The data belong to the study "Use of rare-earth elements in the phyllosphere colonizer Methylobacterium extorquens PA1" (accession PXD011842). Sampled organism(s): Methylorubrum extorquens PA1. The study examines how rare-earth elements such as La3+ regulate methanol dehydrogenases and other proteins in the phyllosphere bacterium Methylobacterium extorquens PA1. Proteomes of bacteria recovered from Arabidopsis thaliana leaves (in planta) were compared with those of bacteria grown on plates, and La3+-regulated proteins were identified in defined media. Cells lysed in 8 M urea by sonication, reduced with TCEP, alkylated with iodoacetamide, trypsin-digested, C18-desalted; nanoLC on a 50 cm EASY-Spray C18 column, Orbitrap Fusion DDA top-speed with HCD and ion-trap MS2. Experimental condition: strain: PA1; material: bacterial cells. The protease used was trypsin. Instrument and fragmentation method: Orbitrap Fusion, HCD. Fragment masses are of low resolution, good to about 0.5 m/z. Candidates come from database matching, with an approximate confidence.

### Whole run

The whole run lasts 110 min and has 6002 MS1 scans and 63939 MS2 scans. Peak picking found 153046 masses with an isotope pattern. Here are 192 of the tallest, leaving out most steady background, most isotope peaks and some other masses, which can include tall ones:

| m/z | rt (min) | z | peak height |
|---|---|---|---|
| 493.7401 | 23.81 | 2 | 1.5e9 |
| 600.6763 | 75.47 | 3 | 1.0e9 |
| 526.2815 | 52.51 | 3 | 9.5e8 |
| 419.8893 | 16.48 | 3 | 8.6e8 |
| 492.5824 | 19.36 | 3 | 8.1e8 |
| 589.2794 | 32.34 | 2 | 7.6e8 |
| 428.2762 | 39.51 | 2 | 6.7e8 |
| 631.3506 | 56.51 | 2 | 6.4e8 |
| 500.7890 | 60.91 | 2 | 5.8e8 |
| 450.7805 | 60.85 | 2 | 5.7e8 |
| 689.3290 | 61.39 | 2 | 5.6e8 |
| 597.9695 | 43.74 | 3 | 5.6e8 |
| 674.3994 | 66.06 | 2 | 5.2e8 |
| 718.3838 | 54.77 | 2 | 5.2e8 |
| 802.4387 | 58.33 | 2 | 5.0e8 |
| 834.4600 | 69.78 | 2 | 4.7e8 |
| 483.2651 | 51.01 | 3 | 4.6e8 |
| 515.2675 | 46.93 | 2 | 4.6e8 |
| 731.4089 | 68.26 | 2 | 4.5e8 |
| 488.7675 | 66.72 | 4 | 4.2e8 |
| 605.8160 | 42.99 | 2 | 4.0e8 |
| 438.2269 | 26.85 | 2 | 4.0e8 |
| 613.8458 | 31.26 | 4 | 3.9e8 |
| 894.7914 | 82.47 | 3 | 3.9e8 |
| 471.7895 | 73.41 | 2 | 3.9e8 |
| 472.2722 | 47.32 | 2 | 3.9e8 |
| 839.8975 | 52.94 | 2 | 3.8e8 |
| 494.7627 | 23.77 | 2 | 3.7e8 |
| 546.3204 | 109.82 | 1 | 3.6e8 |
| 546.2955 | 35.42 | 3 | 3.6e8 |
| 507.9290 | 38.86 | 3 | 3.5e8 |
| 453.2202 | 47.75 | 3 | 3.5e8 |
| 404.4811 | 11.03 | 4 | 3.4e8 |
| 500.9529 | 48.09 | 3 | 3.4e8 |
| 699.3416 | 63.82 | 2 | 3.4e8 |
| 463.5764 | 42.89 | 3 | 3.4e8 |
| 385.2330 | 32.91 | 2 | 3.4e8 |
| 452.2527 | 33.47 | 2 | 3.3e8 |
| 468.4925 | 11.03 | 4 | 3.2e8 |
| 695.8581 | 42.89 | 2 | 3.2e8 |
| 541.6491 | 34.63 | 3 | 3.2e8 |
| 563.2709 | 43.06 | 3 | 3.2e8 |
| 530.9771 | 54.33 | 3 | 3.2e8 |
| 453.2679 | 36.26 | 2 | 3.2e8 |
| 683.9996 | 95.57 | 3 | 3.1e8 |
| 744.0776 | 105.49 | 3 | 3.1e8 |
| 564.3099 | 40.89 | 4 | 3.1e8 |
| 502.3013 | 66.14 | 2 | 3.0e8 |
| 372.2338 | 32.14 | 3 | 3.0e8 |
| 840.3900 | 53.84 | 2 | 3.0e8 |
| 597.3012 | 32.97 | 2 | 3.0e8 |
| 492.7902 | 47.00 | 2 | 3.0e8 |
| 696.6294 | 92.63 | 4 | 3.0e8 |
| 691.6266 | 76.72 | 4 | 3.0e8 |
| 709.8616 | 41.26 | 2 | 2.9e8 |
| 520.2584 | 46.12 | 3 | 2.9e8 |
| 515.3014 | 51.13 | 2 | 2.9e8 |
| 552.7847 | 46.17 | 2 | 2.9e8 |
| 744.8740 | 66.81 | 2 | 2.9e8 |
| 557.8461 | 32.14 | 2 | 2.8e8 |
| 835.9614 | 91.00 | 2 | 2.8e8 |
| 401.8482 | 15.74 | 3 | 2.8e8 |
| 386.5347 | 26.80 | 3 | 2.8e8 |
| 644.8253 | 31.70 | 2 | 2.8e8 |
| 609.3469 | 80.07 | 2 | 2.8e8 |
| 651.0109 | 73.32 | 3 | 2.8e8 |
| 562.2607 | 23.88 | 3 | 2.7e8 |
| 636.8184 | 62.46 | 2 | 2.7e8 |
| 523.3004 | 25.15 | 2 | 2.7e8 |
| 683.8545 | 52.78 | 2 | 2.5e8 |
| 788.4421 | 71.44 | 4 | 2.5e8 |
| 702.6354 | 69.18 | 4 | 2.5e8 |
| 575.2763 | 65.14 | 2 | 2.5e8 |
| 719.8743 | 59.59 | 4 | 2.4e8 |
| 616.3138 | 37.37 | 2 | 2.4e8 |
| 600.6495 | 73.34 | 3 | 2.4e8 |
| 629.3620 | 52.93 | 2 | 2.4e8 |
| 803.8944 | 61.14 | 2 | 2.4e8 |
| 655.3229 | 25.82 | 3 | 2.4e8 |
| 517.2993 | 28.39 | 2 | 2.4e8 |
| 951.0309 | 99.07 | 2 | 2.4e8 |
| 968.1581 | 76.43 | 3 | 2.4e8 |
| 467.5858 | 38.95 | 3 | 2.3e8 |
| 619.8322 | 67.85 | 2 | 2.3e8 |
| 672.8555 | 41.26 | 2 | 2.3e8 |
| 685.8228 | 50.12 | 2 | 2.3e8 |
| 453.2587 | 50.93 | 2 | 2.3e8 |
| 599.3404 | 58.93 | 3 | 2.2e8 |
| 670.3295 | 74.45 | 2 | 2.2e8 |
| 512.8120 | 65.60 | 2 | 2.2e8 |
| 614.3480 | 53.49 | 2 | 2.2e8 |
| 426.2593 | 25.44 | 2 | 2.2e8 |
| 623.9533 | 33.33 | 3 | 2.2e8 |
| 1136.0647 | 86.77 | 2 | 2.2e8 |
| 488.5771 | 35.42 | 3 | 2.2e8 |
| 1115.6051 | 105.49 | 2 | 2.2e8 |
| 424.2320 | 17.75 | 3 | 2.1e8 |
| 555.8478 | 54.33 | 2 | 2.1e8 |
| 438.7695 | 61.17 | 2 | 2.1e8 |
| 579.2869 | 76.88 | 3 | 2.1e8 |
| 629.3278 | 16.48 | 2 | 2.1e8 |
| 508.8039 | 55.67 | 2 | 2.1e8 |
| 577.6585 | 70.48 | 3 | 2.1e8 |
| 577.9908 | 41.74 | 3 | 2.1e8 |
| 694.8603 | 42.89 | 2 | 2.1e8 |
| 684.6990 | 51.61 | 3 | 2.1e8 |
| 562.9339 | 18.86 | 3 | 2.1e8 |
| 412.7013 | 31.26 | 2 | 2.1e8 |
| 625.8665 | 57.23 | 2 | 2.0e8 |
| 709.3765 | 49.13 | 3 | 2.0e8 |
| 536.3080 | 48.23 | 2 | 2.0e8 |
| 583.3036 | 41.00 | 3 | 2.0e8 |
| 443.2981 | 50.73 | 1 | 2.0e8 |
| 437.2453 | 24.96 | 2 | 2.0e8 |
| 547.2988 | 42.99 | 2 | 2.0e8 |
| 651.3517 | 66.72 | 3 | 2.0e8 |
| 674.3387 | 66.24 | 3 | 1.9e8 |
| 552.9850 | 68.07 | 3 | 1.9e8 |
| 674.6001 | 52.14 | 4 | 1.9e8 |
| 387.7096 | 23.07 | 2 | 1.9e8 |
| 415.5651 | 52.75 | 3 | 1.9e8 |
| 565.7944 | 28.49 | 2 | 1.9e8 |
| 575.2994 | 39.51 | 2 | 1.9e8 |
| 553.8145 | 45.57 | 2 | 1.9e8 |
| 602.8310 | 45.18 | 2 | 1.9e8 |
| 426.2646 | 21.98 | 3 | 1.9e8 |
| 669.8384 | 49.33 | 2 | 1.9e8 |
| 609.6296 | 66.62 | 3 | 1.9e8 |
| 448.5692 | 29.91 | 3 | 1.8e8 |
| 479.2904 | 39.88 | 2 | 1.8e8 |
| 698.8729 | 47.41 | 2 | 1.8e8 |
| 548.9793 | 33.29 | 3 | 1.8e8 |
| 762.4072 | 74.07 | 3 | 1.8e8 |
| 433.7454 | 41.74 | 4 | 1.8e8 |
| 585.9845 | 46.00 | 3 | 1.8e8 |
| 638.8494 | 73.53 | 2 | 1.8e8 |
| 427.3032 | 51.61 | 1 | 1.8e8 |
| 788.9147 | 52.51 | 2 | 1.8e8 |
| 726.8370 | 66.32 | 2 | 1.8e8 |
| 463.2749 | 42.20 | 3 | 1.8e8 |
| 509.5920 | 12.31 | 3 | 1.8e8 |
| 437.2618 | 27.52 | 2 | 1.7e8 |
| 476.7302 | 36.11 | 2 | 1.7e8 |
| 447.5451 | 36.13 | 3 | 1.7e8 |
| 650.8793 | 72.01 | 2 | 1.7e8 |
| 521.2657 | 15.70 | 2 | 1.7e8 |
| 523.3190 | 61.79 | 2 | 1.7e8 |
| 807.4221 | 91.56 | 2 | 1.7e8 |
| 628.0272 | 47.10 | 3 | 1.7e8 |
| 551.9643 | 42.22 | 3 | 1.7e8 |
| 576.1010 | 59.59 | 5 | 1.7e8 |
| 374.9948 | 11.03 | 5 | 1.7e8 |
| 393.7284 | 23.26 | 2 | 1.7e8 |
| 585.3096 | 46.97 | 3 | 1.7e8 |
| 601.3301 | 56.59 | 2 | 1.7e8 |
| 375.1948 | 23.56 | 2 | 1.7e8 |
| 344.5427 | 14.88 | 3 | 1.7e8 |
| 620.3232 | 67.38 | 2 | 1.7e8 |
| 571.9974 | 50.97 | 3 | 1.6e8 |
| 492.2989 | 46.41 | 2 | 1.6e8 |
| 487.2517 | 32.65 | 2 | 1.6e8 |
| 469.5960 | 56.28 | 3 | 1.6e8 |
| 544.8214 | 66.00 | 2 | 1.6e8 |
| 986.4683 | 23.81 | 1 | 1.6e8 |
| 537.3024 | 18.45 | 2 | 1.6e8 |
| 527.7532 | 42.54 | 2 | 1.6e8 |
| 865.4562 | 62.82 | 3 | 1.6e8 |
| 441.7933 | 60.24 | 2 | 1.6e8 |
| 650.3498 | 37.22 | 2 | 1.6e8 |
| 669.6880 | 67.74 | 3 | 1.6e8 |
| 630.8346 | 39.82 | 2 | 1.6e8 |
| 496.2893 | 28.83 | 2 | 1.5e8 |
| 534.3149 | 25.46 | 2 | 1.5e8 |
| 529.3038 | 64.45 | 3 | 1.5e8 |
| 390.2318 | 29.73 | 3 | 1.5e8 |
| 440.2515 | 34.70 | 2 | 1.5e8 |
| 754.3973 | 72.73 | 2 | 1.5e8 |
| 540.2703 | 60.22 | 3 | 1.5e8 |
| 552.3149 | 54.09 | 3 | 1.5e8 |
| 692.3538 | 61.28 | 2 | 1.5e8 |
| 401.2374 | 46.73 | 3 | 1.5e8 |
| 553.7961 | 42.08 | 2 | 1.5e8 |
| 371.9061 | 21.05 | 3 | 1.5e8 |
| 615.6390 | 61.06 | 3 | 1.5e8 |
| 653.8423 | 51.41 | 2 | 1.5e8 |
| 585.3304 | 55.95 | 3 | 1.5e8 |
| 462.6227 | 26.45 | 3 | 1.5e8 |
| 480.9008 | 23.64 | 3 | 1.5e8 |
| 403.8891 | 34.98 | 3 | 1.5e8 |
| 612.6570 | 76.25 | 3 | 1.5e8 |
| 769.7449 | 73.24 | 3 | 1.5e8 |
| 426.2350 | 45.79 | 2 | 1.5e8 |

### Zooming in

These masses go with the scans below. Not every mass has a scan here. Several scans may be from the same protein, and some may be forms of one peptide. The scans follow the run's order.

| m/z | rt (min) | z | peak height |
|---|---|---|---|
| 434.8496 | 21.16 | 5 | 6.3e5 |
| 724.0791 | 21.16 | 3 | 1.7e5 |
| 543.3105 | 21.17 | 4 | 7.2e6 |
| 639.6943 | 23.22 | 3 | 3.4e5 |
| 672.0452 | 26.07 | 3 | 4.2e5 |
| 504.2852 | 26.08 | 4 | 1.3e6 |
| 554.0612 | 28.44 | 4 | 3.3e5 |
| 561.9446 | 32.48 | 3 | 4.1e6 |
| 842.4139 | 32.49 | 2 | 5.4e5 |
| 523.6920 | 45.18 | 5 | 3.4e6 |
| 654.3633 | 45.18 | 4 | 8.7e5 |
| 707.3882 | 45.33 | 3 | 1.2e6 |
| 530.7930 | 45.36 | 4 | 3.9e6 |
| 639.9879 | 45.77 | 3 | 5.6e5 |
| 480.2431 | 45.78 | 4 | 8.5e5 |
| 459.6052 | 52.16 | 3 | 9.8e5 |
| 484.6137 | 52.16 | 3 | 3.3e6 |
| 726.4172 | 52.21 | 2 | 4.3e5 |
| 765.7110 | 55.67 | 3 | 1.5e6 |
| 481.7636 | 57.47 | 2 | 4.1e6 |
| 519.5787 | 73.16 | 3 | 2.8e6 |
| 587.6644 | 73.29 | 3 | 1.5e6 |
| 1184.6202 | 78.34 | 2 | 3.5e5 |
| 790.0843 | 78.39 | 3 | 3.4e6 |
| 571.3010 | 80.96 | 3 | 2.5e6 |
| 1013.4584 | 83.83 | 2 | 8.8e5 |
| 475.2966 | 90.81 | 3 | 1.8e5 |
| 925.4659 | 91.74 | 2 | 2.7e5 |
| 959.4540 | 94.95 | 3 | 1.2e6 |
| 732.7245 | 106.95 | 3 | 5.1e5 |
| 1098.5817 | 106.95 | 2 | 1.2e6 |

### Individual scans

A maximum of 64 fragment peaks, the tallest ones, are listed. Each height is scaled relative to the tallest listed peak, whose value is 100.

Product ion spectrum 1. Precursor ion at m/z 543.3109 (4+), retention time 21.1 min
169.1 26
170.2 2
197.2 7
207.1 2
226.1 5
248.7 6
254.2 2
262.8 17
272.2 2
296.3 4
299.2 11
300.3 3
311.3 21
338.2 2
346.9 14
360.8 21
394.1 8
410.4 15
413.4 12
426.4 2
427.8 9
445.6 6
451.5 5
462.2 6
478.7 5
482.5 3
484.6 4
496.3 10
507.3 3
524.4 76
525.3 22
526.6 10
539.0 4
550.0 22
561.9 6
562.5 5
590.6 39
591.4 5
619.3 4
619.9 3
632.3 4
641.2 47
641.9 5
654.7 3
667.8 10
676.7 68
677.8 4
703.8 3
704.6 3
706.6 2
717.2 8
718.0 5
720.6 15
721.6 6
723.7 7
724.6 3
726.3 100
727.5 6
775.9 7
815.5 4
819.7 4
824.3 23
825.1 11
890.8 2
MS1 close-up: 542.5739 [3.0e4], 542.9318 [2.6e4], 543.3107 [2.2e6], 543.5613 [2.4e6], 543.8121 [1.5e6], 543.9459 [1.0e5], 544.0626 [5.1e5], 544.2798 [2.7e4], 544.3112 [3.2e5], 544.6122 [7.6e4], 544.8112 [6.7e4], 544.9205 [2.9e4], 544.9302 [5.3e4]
Peptide call: RAAPQPVVATGAEAKPTPRPR
Probability: 99%
Other possibilities: none close
Peaks accounted for: 272.2 = y2, 561.9 = y10^2+, 590.6 = y11^2+, 641.2 = y12^2+, 427.8 = y12^3+, 676.7 = y13^2+, 726.3 = y14^2+, 824.3 = y16^2+, 550.0 = y16^3+, 299.2 = b3, 524.4 = b5, 262.8 = b5^2+, 311.3 = b6^2+, 720.6 = b7, 360.8 = b7^2+, 819.7 = b8, 890.8 = b9, 717.2 = y14-H2O^2+, 410.4 = b8^2+ or y3-H2O, 496.3 = b10^2+ or a5, 721.6 = b7 isotope

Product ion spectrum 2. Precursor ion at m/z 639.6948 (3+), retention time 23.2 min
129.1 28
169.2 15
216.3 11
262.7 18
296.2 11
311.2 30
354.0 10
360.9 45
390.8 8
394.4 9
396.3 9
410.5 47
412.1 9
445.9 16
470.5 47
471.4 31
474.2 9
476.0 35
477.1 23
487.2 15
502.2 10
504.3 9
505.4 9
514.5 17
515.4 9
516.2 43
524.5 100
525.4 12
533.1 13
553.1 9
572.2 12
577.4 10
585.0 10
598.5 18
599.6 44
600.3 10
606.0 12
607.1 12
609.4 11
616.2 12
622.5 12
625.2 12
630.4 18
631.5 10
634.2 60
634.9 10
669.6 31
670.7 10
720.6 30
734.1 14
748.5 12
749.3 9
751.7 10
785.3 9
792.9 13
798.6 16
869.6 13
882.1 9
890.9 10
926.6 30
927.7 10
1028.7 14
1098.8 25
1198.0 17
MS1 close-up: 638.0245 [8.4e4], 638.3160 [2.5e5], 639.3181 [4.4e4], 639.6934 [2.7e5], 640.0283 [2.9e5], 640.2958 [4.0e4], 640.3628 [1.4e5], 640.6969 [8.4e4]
Compared with scan 1, the neutral mass is about 253.15 Da lighter. Shared peaks include scan 1's b5, b6^2+, b7 and b7^2+. Shifted by that mass, divided by the ion's charge: scan 1's y12^2+ to 514.5 (y10^2+ here), y14^2+ to 599.6 (y12^2+ here).
Peptide call: RAAPQPVVATGAEAKPTPR
Probability: 99%
Other possibilities: none close
Peaks accounted for: 470.5 = y4, 598.5 = y5, 669.6 = y6, 798.6 = y7, 869.6 = y8, 926.6 = y9, 514.5 = y10^2+, 1098.8 = y11, 1198.0 = y12, 599.6 = y12^2+, 396.3 = b4, 524.5 = b5, 311.2 = b6^2+, 720.6 = b7, 360.9 = b7^2+, 410.5 = b8^2+, 445.9 = b9^2+, 625.2 = b13^2+, 616.2 = b13-H2O^2+, 525.4 = b5 isotope, 670.7 = y6 isotope, 927.7 = y9 isotope

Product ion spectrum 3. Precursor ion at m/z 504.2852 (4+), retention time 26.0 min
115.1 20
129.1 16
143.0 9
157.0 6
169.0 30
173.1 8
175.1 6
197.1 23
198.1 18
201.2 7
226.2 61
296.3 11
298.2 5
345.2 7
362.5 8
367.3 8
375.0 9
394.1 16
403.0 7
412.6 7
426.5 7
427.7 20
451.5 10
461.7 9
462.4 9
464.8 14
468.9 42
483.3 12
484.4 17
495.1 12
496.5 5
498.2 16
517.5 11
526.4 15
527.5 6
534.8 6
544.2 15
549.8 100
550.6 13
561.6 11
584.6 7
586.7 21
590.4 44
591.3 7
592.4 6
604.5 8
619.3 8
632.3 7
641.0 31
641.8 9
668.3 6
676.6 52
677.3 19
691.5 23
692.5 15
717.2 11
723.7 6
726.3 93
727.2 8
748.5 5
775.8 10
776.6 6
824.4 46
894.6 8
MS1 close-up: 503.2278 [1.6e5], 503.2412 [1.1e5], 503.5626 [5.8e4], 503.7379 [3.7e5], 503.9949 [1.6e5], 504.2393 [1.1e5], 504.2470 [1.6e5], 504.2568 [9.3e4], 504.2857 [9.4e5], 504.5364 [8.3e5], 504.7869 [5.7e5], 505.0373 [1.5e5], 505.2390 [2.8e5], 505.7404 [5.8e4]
Compared with scan 1, the neutral mass is about 156.10 Da lighter. The peaks in common include scan 1's y11^2+, y12^2+, y13^2+, y14^2+, y16^2+ and y16^3+. Moved by the same mass: that scan's b3 to 143.0 (b2 here).
Peptide call: AAPQPVVATGAEAKPTPRPR
Probability: 99%
Other possibilities: none close
Peaks accounted for: 175.1 = y1, 426.5 = y7^2+, 526.4 = y9^2+, 375.0 = y10^3+, 590.4 = y11^2+, 394.1 = y11^3+, 641.0 = y12^2+, 676.6 = y13^2+, 451.5 = y13^3+, 726.3 = y14^2+, 484.4 = y14^3+, 775.8 = y15^2+, 824.4 = y16^2+, 549.8 = y16^3+, 143.0 = b2, 157.0 = y1-H2O, 115.1 = a2

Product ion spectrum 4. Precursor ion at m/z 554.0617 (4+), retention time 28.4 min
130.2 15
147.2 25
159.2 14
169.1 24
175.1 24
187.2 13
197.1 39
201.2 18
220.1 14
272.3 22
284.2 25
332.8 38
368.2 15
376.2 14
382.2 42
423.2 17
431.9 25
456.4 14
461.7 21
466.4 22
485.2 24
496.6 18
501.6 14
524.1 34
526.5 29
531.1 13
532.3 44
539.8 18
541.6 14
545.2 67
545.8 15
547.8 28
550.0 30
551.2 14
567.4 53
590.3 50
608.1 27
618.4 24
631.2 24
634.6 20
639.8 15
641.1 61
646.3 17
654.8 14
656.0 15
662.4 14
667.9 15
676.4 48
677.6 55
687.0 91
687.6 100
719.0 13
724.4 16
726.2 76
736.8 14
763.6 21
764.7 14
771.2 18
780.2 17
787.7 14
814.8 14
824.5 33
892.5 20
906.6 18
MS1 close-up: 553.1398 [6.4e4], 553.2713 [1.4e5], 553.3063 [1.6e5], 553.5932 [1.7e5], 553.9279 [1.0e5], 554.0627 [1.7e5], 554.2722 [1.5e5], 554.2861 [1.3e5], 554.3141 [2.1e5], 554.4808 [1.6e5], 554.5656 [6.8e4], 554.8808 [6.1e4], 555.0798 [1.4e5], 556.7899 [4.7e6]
Compared with scan 1, the neutral mass is about 43.00 Da heavier. The peaks in common include scan 1's y2, y11^2+, y12^2+, y13^2+ and y14^2+. Moved by the same mass, divided by the ion's charge: scan 1's b5 to 567.4, b5^2+ to 284.2, b6^2+ to 332.8, b7 to 763.6, b7^2+ to 382.2.
Peptide call: (carb)-RAAPQPVVATGAEAKPTPRPR
Probability: 80%
Other possibilities: none close
Peaks accounted for: 175.1 = y1, 272.3 = y2, 526.5 = y9^2+, 590.3 = y11^2+, 641.1 = y12^2+, 676.4 = y13^2+, 726.2 = y14^2+, 220.1 = b4^2+, 567.4 = b5, 284.2 = b5^2+, 332.8 = b6^2+, 763.6 = b7, 382.2 = b7^2+, 431.9 = b8^2+, 646.3 = b13^2+ or b6-H2O

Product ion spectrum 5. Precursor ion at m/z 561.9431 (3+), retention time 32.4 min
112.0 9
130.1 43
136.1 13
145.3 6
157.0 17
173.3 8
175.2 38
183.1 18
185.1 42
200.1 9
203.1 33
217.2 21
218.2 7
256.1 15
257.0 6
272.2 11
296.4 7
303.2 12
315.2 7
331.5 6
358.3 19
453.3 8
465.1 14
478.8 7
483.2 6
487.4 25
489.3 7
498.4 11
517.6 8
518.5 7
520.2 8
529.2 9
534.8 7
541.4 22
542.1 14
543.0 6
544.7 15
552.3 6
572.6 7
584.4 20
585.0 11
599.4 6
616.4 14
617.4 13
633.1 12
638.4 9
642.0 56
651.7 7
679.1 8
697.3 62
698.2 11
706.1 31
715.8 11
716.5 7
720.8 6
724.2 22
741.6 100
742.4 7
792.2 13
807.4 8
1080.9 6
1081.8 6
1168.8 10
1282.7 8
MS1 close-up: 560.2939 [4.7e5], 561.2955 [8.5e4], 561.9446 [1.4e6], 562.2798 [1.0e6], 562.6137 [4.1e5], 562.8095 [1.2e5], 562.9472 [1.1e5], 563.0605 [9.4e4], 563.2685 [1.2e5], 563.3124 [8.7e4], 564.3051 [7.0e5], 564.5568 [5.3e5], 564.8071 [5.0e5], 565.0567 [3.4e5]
Peptide call: TTAQDSSYDVEAIRK
Probability: 99%
Other possibilities: none close
Peaks accounted for: 303.2 = y2, 487.4 = y4, 616.4 = y5, 358.3 = y6^2+, 584.4 = y10^2+, 1282.7 = y11, 642.0 = y11^2+, 706.1 = y12^2+, 741.6 = y13^2+, 792.2 = y14^2+, 203.1 = b2, 534.8 = b10^2+, 130.1 = y1-NH3, 633.1 = y11-H2O^2+, 185.1 = b2-H2O, 256.1 = b3-H2O, 175.2 = a2, 136.1 = Y immonium

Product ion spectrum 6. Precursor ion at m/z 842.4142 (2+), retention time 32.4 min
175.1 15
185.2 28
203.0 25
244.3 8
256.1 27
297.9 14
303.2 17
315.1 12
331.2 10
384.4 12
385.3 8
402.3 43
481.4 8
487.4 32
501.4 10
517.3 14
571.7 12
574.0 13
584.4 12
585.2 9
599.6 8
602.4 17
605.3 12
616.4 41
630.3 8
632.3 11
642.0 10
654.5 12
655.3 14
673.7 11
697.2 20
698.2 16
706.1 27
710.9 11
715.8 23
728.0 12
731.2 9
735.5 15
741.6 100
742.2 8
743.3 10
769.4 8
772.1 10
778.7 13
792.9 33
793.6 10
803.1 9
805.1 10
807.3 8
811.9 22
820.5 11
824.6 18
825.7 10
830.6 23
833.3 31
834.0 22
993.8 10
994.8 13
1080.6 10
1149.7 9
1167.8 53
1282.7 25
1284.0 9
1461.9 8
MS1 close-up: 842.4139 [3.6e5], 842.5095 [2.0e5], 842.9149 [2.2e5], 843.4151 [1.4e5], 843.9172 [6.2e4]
The same neutral mass as scan 5, in a different charge state and at about the same time. Shared peaks include that scan's y2, y4, y5, y10^2+, y11, y11^2+, y12^2+ and y13^2+.
Peptide call: TTAQDSSYDVEAIRK
Probability: 99%
Other possibilities: none close
Peaks accounted for: 303.2 = y2, 487.4 = y4, 616.4 = y5, 830.6 = y7, 993.8 = y8, 1080.6 = y9, 1167.8 = y10, 584.4 = y10^2+, 1282.7 = y11, 642.0 = y11^2+, 706.1 = y12^2+, 741.6 = y13^2+, 203.0 = b2, 402.3 = b4, 517.3 = b5, 769.4 = b14^2+, 1149.7 = y10-H2O, 185.2 = b2-H2O, 256.1 = b3-H2O, 384.4 = b4-H2O, 175.1 = a2, 833.3 = prec-H2O^2+

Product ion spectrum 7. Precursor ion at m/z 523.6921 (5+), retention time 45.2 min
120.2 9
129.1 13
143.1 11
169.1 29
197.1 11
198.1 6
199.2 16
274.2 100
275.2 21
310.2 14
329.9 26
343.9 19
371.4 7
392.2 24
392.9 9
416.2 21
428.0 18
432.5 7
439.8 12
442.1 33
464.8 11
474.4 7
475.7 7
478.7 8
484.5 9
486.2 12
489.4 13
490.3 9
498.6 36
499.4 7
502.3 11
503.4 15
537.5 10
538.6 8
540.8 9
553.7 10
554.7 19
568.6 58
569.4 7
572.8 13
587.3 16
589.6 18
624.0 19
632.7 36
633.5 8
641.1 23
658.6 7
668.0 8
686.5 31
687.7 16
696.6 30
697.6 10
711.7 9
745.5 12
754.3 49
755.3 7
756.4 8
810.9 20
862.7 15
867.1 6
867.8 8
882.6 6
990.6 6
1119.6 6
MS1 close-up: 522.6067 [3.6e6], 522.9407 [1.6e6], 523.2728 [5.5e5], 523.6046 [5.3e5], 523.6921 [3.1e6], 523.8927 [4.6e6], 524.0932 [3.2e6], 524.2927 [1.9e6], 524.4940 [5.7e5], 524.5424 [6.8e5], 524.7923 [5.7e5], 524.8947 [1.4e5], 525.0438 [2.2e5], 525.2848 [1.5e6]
Peptide call: IAHAHGVPVLLDGAQSAVHRPVDVR
Probability: 99%
Other possibilities: none close
Peaks accounted for: 274.2 = y2, 568.6 = y10^2+, 632.7 = y11^2+, 668.0 = y12^2+, 696.6 = y13^2+, 464.8 = y13^3+, 754.3 = y14^2+, 867.1 = y16^2+, 197.1 = b4^2+, 587.3 = b6, 686.5 = b7, 343.9 = b7^2+, 392.2 = b8^2+, 882.6 = b9, 442.1 = b9^2+, 498.6 = b10^2+, 641.1 = b13^2+, 502.3 = a5, 439.8 = y7^2+ or y12-H2O^3+, 489.4 = y8^2+ or b10-H2O^2+, 540.8 = y15^3+ or b17-H2O^3+, 687.7 = b7 isotope

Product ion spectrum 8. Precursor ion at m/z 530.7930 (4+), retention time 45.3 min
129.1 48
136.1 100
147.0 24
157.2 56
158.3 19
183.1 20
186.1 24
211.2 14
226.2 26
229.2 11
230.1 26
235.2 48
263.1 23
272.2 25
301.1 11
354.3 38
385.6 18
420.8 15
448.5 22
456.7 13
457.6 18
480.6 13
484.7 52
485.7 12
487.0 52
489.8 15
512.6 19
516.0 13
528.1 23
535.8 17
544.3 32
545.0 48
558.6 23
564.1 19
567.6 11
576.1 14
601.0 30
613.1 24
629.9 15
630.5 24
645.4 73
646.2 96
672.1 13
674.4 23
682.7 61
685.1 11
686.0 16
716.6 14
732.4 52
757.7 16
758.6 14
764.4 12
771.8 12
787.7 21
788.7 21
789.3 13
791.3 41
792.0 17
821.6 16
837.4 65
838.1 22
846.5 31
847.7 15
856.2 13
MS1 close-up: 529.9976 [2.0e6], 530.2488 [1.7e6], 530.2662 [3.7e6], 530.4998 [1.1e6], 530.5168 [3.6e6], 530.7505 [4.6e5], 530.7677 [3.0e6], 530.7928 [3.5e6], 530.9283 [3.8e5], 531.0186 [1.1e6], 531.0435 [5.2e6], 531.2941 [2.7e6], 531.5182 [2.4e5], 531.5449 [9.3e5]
Peptide call: VYGKPLVYLDNAASTQKPR
Probability: 99%
Other possibilities: none close
Peaks accounted for: 272.2 = y2, 716.6 = y6, 487.0 = y9^2+, 544.3 = y10^2+, 601.0 = y11^2+, 682.7 = y12^2+, 837.4 = y15^2+, 263.1 = b2, 157.2 = y1-H2O, 235.2 = a2, 528.1 = y4 or b5-NH3, 136.1 = Y immonium

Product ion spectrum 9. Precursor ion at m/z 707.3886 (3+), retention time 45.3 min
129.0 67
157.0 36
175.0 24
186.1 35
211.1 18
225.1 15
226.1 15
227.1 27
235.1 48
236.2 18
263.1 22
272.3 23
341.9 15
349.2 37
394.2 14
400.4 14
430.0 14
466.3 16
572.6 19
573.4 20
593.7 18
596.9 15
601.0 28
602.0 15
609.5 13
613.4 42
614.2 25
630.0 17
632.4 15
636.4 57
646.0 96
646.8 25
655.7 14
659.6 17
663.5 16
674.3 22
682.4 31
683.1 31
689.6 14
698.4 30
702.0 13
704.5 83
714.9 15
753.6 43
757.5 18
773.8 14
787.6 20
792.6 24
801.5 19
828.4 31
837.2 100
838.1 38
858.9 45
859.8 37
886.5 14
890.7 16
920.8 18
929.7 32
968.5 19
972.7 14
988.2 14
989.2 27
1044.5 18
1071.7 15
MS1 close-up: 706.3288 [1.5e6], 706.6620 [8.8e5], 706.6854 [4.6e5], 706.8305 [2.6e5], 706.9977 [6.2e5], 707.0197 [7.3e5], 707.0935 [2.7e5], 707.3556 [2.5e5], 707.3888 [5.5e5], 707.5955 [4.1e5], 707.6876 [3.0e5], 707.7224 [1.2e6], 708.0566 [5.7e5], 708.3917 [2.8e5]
The same neutral mass as scan 8, at another charge and at about the same time. Recurring here: scan 8's b2, y2, y11^2+, y12^2+ and y15^2+.
Peptide call: VYGKPLVYLDNAASTQKPR
Probability: 99%
Other possibilities: none close
Peaks accounted for: 175.0 = y1, 272.3 = y2, 400.4 = y3, 787.6 = y7, 972.7 = y9, 601.0 = y11^2+, 682.4 = y12^2+, 837.2 = y15^2+, 929.7 = y17^2+, 263.1 = b2, 757.5 = b7, 157.0 = y1-H2O, 235.1 = a2

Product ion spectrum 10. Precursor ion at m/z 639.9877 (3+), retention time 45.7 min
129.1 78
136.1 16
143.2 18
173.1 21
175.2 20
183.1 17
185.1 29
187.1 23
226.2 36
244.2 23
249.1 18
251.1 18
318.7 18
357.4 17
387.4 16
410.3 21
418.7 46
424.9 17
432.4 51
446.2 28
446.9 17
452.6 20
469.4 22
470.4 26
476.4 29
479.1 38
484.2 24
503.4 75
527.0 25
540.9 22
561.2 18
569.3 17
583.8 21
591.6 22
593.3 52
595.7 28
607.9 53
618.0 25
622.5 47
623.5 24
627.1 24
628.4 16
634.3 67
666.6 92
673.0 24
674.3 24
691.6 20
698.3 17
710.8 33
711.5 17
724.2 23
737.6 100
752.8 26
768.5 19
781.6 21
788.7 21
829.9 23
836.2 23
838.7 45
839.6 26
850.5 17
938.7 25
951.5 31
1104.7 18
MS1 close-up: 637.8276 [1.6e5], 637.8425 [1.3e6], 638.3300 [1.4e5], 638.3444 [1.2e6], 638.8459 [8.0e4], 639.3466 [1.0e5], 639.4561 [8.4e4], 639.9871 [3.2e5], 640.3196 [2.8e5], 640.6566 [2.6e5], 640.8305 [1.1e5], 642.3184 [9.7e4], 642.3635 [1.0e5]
Peptide call: DKIAAHEAMLTAYAQER
Probability: 99%
Other possibilities: none close
Peaks accounted for: 175.2 = y1, 432.4 = y3, 503.4 = y4, 666.6 = y5, 737.6 = y6, 951.5 = y8, 476.4 = y8^2+, 710.8 = y12^2+, 781.6 = y14^2+, 244.2 = b2, 357.4 = b3, 318.7 = b6^2+, 540.9 = b10^2+, 591.6 = b11^2+, 627.1 = b12^2+, 618.0 = b12-H2O^2+, 418.7 = b12^3+ or b8^2+, 634.3 = prec-H2O^3+, 136.1 = Y immonium

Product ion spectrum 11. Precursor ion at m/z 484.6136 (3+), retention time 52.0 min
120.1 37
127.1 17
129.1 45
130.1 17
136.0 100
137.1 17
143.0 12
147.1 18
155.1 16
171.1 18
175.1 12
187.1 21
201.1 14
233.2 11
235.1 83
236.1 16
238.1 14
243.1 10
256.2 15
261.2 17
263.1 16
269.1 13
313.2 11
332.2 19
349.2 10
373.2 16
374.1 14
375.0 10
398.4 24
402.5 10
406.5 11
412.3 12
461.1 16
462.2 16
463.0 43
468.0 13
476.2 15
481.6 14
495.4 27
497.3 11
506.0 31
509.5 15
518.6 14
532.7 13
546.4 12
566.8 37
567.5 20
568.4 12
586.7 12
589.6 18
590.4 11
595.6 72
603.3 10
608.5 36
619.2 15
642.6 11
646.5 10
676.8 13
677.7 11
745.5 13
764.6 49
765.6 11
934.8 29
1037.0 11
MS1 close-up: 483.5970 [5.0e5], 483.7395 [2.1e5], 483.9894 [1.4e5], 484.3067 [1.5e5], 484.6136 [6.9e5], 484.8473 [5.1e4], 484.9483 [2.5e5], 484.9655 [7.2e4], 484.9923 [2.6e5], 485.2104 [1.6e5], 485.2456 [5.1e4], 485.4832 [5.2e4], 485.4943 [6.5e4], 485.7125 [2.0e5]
Peptide call: VYGPTGIGVLYGKK
Probability: 99%
Other possibilities: none close
Peaks accounted for: 147.1 = y1, 332.2 = y3, 495.4 = y4, 608.5 = y5, 764.6 = y7, 934.8 = y9, 468.0 = y9^2+, 518.6 = y10^2+, 566.8 = y11^2+, 595.6 = y12^2+, 676.8 = y13^2+, 263.1 = b2, 745.5 = b8, 373.2 = b8^2+, 589.6 = b12^2+, 129.1 = y1-H2O, 235.1 = a2, 136.0 = Y immonium, 765.6 = y7 isotope

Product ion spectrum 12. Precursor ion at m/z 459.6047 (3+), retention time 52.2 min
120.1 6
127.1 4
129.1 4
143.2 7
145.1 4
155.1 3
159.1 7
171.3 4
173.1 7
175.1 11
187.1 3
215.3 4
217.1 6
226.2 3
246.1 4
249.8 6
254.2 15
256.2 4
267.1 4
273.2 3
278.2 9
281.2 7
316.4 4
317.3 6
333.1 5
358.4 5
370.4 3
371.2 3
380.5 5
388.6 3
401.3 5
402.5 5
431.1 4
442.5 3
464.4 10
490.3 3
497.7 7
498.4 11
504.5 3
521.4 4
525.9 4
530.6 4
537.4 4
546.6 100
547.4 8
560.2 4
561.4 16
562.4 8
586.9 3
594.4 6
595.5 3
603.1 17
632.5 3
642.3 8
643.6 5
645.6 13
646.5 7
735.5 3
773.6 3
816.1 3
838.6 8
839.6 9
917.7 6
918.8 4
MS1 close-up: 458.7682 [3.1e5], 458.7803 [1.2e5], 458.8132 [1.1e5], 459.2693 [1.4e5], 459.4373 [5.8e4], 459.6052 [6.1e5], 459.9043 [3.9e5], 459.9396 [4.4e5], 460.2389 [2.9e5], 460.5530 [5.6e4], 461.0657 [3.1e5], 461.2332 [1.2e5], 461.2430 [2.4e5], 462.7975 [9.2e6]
Peptide call: GDLPRPVSGPLLR
Probability: 99%
Other possibilities: none close
Peaks accounted for: 175.1 = y1, 401.3 = y3, 498.4 = y4, 278.2 = y5^2+, 642.3 = y6, 838.6 = y8, 546.6 = y10^2+, 603.1 = y11^2+, 173.1 = b2, 735.5 = b7

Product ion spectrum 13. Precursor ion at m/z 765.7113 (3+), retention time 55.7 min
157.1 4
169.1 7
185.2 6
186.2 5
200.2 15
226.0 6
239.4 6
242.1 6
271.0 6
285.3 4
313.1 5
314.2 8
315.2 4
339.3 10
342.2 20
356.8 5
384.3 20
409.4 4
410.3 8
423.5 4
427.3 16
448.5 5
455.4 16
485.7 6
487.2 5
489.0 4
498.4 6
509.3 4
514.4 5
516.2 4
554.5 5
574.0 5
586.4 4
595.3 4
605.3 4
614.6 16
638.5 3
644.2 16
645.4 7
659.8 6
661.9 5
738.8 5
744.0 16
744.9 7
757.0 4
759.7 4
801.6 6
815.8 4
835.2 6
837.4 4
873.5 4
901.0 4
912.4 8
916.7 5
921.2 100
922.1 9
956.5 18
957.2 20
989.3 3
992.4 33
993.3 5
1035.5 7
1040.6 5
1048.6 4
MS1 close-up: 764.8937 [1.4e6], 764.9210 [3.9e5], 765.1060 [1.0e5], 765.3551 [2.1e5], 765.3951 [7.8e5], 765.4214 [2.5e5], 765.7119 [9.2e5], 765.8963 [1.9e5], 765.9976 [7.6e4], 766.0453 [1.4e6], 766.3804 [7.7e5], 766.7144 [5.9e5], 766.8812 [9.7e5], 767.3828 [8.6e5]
Peptide call: GAALAAPAADAEPPPREAWYDR
Probability: 99%
Other possibilities: none close
Peaks accounted for: 644.2 = y10^2+, 744.0 = y12^2+, 801.6 = y13^2+, 921.2 = y16^2+, 614.6 = y16^3+, 956.5 = y17^2+, 992.4 = y18^2+, 1048.6 = y19^2+, 200.2 = b3, 313.1 = b4, 384.3 = b5, 455.4 = b6, 427.3 = a6

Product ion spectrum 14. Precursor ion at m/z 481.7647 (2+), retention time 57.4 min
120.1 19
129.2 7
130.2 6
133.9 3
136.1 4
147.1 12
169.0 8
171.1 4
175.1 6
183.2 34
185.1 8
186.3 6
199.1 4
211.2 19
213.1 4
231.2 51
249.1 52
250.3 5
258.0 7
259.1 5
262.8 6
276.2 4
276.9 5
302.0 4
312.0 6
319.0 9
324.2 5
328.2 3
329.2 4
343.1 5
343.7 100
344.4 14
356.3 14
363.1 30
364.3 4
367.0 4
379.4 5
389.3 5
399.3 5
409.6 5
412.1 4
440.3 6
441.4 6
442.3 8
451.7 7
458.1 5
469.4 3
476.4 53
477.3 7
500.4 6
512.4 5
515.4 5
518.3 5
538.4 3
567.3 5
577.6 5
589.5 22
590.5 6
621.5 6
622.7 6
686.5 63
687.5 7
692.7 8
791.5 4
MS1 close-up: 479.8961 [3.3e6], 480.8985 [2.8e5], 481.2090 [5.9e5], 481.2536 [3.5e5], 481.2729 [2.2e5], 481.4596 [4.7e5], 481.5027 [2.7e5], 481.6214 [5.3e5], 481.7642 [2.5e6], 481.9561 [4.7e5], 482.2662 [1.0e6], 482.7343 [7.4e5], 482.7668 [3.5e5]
Peptide call: EFPILSEK
Probability: 99%
Other possibilities: none close
Peaks accounted for: 147.1 = y1, 276.2 = y2, 363.1 = y3, 476.4 = y4, 589.5 = y5, 686.5 = y6, 343.7 = y6^2+, 687.5 = b6, 129.2 = y1-H2O, 356.3 = b3-H2O, 469.4 = b4-H2O, 120.1 = F immonium, 364.3 = y3 isotope, 477.3 = y4 isotope, 590.5 = y5 isotope

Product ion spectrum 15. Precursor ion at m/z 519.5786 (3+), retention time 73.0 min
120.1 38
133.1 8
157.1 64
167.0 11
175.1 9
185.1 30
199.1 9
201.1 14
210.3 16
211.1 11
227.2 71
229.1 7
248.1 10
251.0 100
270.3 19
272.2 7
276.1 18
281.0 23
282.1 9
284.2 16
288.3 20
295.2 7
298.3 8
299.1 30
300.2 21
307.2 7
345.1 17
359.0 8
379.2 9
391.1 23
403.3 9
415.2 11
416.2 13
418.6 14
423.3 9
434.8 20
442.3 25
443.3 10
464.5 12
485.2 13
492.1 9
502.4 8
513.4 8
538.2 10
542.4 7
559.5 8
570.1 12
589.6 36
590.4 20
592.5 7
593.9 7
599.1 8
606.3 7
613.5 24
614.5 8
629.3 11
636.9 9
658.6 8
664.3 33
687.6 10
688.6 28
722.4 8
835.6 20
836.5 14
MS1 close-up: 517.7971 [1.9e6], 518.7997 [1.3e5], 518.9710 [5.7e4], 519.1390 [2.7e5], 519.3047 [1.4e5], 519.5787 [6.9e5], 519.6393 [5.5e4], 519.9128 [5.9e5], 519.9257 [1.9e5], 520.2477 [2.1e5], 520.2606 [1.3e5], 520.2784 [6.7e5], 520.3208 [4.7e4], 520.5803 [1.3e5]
Peptide call: ALDC(cam)DFFVFTGHK
Probability: 99%
Other possibilities: none close
Peaks accounted for: 284.2 = y2, 442.3 = y4, 589.6 = y5, 295.2 = y5^2+, 688.6 = y6, 345.1 = y6^2+, 835.6 = y7, 418.6 = y7^2+, 492.1 = y8^2+, 629.3 = y10^2+, 185.1 = b2, 722.4 = b6, 485.2 = b8^2+, 157.1 = a2, 272.2 = a3, 120.1 = F immonium, 443.3 = y4 isotope

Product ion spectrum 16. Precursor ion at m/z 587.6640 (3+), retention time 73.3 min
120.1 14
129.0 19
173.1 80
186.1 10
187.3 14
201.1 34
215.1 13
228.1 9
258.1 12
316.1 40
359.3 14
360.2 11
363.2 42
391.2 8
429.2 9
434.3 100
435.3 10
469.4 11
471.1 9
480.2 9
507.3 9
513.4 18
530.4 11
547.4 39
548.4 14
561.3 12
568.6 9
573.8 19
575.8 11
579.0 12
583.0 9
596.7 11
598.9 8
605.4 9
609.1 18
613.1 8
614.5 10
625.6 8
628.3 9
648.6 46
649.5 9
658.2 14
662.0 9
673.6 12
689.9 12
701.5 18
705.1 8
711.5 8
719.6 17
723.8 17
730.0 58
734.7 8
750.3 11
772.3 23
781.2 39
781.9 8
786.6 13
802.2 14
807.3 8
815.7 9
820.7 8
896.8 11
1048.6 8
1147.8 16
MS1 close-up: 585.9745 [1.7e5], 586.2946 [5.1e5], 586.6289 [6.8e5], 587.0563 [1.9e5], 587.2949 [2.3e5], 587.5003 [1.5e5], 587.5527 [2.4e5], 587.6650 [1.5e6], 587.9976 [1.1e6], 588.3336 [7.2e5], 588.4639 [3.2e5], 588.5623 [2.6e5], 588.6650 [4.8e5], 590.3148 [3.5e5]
Peptide call: SLDLGKVDLTATLASTR
Probability: 99%
Other possibilities: none close
Peaks accounted for: 363.2 = y3, 434.3 = y4, 547.4 = y5, 648.6 = y6, 719.6 = y7, 1048.6 = y10, 1147.8 = y11, 723.8 = y14^2+, 781.2 = y15^2+, 201.1 = b2, 316.1 = b3, 429.2 = b4, 614.5 = b6, 258.1 = y2-H2O, 530.4 = y5-NH3, 701.5 = y7-H2O, 598.9 = b12-H2O^2+, 173.1 = a2, 435.3 = y4 isotope, 548.4 = y5 isotope, 649.5 = y6 isotope

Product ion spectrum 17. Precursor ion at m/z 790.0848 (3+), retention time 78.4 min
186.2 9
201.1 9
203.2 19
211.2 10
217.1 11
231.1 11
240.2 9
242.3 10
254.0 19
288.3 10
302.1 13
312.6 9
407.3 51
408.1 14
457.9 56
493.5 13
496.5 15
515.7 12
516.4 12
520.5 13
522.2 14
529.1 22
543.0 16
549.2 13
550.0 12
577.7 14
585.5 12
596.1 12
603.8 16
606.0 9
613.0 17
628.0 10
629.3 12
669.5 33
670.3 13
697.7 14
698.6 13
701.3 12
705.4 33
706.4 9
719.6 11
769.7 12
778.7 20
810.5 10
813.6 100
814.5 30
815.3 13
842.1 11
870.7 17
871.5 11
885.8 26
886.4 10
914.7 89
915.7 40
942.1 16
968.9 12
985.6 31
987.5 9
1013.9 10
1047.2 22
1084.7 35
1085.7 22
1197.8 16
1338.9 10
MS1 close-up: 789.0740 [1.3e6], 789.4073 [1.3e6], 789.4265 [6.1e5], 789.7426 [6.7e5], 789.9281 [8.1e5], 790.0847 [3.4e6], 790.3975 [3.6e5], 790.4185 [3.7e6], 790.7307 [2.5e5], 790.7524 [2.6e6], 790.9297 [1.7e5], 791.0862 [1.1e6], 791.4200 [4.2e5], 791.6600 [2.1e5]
Peptide call: MVAITHMSNVLGTVTPAEEIVR
Probability: 99%
Other possibilities: none close
Peaks accounted for: 813.6 = y7, 407.3 = y7^2+, 914.7 = y8, 457.9 = y8^2+, 985.6 = b9, 493.5 = b9^2+, 1084.7 = b10, 543.0 = b10^2+, 1197.8 = b11, 628.0 = b12^2+, 778.7 = b15^2+, 669.5 = b13-H2O^2+, 769.7 = b15-H2O^2+, 203.2 = a2, 516.4 = b5 or y4, 814.5 = y7 isotope, 915.7 = y8 isotope, 1085.7 = b10 isotope

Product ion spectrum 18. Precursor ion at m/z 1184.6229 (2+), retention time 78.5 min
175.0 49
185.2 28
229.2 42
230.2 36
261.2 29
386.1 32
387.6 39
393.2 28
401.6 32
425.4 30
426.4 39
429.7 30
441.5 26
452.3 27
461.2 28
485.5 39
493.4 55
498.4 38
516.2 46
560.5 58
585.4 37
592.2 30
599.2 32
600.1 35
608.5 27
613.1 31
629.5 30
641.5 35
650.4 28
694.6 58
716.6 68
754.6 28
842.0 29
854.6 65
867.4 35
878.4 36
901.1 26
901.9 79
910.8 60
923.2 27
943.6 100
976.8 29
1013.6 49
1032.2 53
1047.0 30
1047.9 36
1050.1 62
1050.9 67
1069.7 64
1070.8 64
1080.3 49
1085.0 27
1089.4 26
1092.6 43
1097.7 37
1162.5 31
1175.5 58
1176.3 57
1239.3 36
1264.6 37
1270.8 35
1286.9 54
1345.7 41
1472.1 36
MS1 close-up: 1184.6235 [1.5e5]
Peptide call: MVAITHMSNVLGTVTPAEEIVR
Probability: 90%
Other possibilities: none close
Peaks accounted for: 175.0 = y1, 716.6 = y6, 1013.6 = y9, 1069.7 = y20^2+, 516.2 = b5 or y4, 1175.5 = prec-H2O^2+

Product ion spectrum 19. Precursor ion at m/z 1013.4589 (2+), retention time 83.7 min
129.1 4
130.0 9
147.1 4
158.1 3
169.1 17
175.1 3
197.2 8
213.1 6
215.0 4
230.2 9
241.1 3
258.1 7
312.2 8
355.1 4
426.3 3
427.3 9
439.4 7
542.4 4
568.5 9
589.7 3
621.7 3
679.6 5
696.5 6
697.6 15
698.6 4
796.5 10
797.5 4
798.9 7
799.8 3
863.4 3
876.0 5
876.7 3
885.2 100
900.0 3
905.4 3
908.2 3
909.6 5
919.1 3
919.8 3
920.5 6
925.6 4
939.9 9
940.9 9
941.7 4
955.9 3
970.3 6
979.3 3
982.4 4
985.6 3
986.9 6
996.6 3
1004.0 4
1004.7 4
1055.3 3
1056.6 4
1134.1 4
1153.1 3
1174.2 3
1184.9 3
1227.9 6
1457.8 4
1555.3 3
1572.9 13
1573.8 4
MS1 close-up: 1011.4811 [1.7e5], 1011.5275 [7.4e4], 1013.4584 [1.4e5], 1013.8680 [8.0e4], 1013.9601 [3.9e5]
Peptide call: WAPVDDDGNFLVEEYEK
Probability: 99%
Other possibilities: none close
Peaks accounted for: 147.1 = y1, 439.4 = y3, 568.5 = y4, 697.6 = y5, 796.5 = y6, 909.6 = y7, 1056.6 = y8, 1227.9 = y10, 1457.8 = y12, 1572.9 = y13, 885.2 = y15^2+, 920.5 = y16^2+, 230.2 = a2, 426.3 = a4, 1004.7 = prec-H2O^2+, 698.6 = y5 isotope, 797.5 = y6 isotope, 1573.8 = y13 isotope

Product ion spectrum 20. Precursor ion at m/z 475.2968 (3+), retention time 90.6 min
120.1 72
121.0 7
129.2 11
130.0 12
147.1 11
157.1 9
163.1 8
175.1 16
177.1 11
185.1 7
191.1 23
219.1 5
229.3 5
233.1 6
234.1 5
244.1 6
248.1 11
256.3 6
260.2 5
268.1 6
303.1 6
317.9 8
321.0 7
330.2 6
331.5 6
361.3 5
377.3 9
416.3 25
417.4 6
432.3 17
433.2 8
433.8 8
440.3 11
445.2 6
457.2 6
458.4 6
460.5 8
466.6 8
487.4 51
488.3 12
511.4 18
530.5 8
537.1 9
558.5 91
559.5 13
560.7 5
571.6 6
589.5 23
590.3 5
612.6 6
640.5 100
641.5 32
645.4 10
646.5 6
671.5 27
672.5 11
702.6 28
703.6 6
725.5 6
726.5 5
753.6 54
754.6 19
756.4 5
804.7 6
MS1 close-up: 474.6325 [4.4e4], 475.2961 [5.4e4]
Peptide call: RAVIAEILAALQR
Probability: 99%
Other possibilities: none close
Peaks accounted for: 175.1 = y1, 416.3 = y3, 487.4 = y4, 558.5 = y5, 671.5 = y6, 440.3 = b4, 511.4 = b5, 256.3 = b5^2+, 640.5 = b6, 753.6 = b7, 377.3 = b7^2+, 433.8 = b8^2+, 157.1 = y1-H2O, 129.2 = a1, 417.4 = y3 isotope, 488.3 = y4 isotope, 559.5 = y5 isotope, 641.5 = b6 isotope, 672.5 = y6 isotope, 754.6 = b7 isotope

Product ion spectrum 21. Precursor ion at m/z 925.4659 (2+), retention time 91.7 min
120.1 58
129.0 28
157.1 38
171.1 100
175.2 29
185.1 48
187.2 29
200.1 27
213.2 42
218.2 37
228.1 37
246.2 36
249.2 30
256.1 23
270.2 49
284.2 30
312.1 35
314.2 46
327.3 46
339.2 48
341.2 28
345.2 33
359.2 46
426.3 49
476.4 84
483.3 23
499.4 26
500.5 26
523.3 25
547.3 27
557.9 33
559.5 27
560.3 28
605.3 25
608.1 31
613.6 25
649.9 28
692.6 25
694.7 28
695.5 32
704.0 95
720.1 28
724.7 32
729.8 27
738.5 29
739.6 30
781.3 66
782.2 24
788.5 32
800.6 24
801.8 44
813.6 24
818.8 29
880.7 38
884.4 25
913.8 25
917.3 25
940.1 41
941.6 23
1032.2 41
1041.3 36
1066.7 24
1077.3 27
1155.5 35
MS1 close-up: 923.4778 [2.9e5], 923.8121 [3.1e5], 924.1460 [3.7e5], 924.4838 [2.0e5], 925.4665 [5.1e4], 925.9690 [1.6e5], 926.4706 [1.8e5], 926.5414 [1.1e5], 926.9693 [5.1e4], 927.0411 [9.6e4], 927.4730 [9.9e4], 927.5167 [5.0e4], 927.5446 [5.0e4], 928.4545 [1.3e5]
Peptide call: AVVSSPADGWVSFAGPFR
Probability: 99%
Other possibilities: none close
Peaks accounted for: 175.2 = y1, 476.4 = y4, 547.3 = y5, 781.3 = y7, 1066.7 = y9, 704.0 = y13^2+, 171.1 = b2, 270.2 = b3, 157.1 = y1-H2O, 738.5 = y14-H2O^2+, 339.2 = b4-H2O, 426.3 = b5-H2O, 523.3 = b6-H2O, 120.1 = F immonium, 782.2 = y7 isotope

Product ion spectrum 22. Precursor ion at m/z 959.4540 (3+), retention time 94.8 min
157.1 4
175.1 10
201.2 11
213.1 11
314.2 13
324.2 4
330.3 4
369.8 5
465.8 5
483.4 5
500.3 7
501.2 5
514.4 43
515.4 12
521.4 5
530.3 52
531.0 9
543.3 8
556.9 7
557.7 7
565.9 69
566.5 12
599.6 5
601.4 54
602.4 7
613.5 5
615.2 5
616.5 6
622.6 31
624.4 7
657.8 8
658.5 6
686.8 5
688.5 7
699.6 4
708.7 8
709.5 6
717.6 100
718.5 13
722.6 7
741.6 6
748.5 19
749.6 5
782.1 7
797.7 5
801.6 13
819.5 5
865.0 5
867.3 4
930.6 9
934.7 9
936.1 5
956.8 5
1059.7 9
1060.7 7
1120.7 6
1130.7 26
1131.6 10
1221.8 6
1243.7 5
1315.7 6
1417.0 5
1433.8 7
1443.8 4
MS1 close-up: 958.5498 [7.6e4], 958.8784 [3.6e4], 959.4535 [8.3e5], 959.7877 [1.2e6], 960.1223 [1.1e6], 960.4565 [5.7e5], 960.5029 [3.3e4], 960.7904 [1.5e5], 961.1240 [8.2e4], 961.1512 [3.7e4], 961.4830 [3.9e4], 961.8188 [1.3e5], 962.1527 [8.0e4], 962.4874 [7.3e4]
Peptide call: DSLRTDIEEALAEPDTGEDAFSPLER
Probability: 99%
Other possibilities: none close
Peaks accounted for: 514.4 = y4, 601.4 = y5, 748.5 = y6, 819.5 = y7, 934.7 = y8, 1120.7 = y10, 1433.8 = y13, 717.6 = y13^2+, 782.1 = y14^2+, 688.5 = b6, 801.6 = b7, 930.6 = b8, 1059.7 = b9, 530.3 = b9^2+, 1130.7 = b10, 565.9 = b10^2+, 1243.7 = b11, 622.6 = b11^2+, 1443.8 = b13, 722.6 = b13^2+, 708.7 = y13-H2O^2+, 175.1 = y1 or a2, 515.4 = y4 isotope, 602.4 = y5 isotope, 749.6 = y6 isotope, 1060.7 = b9 isotope, 1131.6 = b10 isotope

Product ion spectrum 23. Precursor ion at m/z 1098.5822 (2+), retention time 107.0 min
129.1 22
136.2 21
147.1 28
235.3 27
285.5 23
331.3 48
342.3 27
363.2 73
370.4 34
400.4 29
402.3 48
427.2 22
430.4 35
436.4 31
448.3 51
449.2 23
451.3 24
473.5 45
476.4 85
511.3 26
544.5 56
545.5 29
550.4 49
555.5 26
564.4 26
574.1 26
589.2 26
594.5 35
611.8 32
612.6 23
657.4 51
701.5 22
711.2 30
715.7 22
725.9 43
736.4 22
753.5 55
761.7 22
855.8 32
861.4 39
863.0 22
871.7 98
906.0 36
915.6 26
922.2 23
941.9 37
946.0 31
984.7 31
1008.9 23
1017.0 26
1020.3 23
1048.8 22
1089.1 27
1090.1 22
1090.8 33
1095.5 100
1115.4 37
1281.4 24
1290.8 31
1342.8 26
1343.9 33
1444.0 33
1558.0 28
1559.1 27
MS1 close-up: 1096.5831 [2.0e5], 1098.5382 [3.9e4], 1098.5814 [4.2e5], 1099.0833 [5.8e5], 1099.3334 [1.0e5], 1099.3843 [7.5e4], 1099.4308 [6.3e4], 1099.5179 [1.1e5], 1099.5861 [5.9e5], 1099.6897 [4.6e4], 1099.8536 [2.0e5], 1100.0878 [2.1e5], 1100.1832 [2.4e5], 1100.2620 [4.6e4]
Peptide call: ASFGLYNTTQEIDVLAAALAK
Probability: 99%
Other possibilities: none close
Peaks accounted for: 147.1 = y1, 331.3 = y3, 402.3 = y4, 473.5 = y5, 544.5 = y6, 657.4 = y7, 871.7 = y9, 984.7 = y10, 1342.8 = y13, 1444.0 = y14, 1558.0 = y15, 861.4 = y16^2+, 363.2 = b4, 476.4 = b5, 753.5 = b7, 736.4 = b7-NH3, 136.2 = Y immonium, 1559.1 = y15 isotope

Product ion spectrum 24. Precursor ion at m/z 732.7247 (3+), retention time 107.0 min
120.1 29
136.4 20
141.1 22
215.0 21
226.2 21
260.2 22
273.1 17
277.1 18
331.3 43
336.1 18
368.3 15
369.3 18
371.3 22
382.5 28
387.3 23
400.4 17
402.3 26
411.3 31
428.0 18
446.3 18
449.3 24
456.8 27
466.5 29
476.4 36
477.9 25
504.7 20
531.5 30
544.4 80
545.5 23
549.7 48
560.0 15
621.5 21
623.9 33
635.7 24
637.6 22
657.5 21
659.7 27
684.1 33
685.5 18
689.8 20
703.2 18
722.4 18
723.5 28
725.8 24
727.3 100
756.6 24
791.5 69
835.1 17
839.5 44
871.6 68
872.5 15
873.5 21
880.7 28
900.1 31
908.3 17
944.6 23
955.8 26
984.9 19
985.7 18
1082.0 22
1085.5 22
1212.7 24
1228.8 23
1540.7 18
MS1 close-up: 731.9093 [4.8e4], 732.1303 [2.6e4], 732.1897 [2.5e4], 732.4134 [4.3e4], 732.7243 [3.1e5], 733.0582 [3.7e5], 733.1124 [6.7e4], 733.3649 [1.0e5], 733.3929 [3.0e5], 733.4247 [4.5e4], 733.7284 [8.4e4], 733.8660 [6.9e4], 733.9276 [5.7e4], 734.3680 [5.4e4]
The same neutral mass as scan 23, at another charge and at about the same time. Shared peaks include that scan's b5, y3, y4, y6, y7 and y9.
Peptide call: ASFGLYNTTQEIDVLAAALAK
Probability: 99%
Other possibilities: none close
Peaks accounted for: 331.3 = y3, 402.3 = y4, 544.4 = y6, 657.5 = y7, 756.6 = y8, 871.6 = y9, 722.4 = y14^2+, 476.4 = b5, 1212.7 = b11, 141.1 = b2-H2O, 621.5 = y12^2+ or b6-H2O, 120.1 = F immonium, 545.5 = y6 isotope, 872.5 = y9 isotope

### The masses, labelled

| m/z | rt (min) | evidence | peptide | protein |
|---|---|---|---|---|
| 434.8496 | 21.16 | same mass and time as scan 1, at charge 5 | RAAPQPVVATGAEAKPTPRPR | HlyC/CorC family of transporters with CBS domains (A0A2N9AP93) |
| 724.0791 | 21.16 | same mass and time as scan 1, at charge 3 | RAAPQPVVATGAEAKPTPRPR | HlyC/CorC family of transporters with CBS domains (A0A2N9AP93) |
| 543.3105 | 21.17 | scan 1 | RAAPQPVVATGAEAKPTPRPR | HlyC/CorC family of transporters with CBS domains (A0A2N9AP93) |
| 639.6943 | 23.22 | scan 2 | RAAPQPVVATGAEAKPTPR | HlyC/CorC family of transporters with CBS domains (A0A2N9AP93) |
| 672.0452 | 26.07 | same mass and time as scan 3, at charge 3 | AAPQPVVATGAEAKPTPRPR | HlyC/CorC family of transporters with CBS domains (A0A2N9AP93) |
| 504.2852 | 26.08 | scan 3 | AAPQPVVATGAEAKPTPRPR | HlyC/CorC family of transporters with CBS domains (A0A2N9AP93) |
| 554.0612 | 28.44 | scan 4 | (carb)-RAAPQPVVATGAEAKPTPRPR (uncertain) | HlyC/CorC family of transporters with CBS domains (A0A2N9AP93), if the peptide is right |
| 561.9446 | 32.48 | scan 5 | TTAQDSSYDVEAIRK | sufS |
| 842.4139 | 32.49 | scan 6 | TTAQDSSYDVEAIRK | sufS |
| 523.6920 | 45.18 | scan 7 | IAHAHGVPVLLDGAQSAVHRPVDVR | sufS |
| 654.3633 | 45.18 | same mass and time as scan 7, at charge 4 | IAHAHGVPVLLDGAQSAVHRPVDVR | sufS |
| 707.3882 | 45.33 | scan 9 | VYGKPLVYLDNAASTQKPR | sufS |
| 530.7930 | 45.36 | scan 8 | VYGKPLVYLDNAASTQKPR | sufS |
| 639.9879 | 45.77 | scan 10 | DKIAAHEAMLTAYAQER | sufS |
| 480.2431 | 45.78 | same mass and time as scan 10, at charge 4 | DKIAAHEAMLTAYAQER | sufS |
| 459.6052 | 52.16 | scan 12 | GDLPRPVSGPLLR | Membrane-bound metallopeptidase (A0A2N9AS39) |
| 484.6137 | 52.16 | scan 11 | VYGPTGIGVLYGKK | sufS |
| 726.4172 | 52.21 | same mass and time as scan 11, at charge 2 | VYGPTGIGVLYGKK | sufS |
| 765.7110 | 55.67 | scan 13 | GAALAAPAADAEPPPREAWYDR | HlyC/CorC family of transporters with CBS domains (A0A2N9AP93) |
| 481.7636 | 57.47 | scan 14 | EFPILSEK | sufS |
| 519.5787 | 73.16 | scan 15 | ALDC(cam)DFFVFTGHK | sufS |
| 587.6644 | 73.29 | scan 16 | SLDLGKVDLTATLASTR | HlyC/CorC family of transporters with CBS domains (A0A2N9AP93) |
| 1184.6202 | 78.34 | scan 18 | MVAITHMSNVLGTVTPAEEIVR | sufS |
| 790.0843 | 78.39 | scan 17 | MVAITHMSNVLGTVTPAEEIVR | sufS |
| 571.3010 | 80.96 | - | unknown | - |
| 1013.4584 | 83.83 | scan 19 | WAPVDDDGNFLVEEYEK | sufS |
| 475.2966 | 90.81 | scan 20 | RAVIAEILAALQR | Membrane-bound metallopeptidase (A0A2N9AS39) |
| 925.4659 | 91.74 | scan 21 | AVVSSPADGWVSFAGPFR | Membrane-bound metallopeptidase (A0A2N9AS39) |
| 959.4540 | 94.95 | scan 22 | DSLRTDIEEALAEPDTGEDAFSPLER | HlyC/CorC family of transporters with CBS domains (A0A2N9AP93) |
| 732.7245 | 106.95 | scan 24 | ASFGLYNTTQEIDVLAAALAK | sufS |
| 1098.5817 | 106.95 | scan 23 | ASFGLYNTTQEIDVLAAALAK | sufS |

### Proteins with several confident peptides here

- Scans 1, 2, 3, 13, 16 and 22: 6 peptides of HlyC/CorC family of transporters with CBS domains (TK0001_2527, A0A2N9AP93, Methylorubrum extorquens). These scans cover residues 8-29, 40-65, 146-166 and 177-193 of its 382 residues. Scan 4 may belong here too.
- Scans 5, 6, 7, 8, 9, 10, 11, 14, 15, 17, 18, 19, 23 and 24: 10 peptides of Cysteine desulfurase (sufS, A0A1S1NXI1, Methylorubrum extorquens). These scans cover residues 7-48, 155-171, 179-252, 311-327 and 392-412 of its 418 residues.
- Scans 12, 20 and 21: 3 peptides of Membrane-bound metallopeptidase (TK0001_3585, A0A2N9AS39, Methylorubrum extorquens). These scans cover residues 136-148, 316-328 and 351-368 of its 466 residues.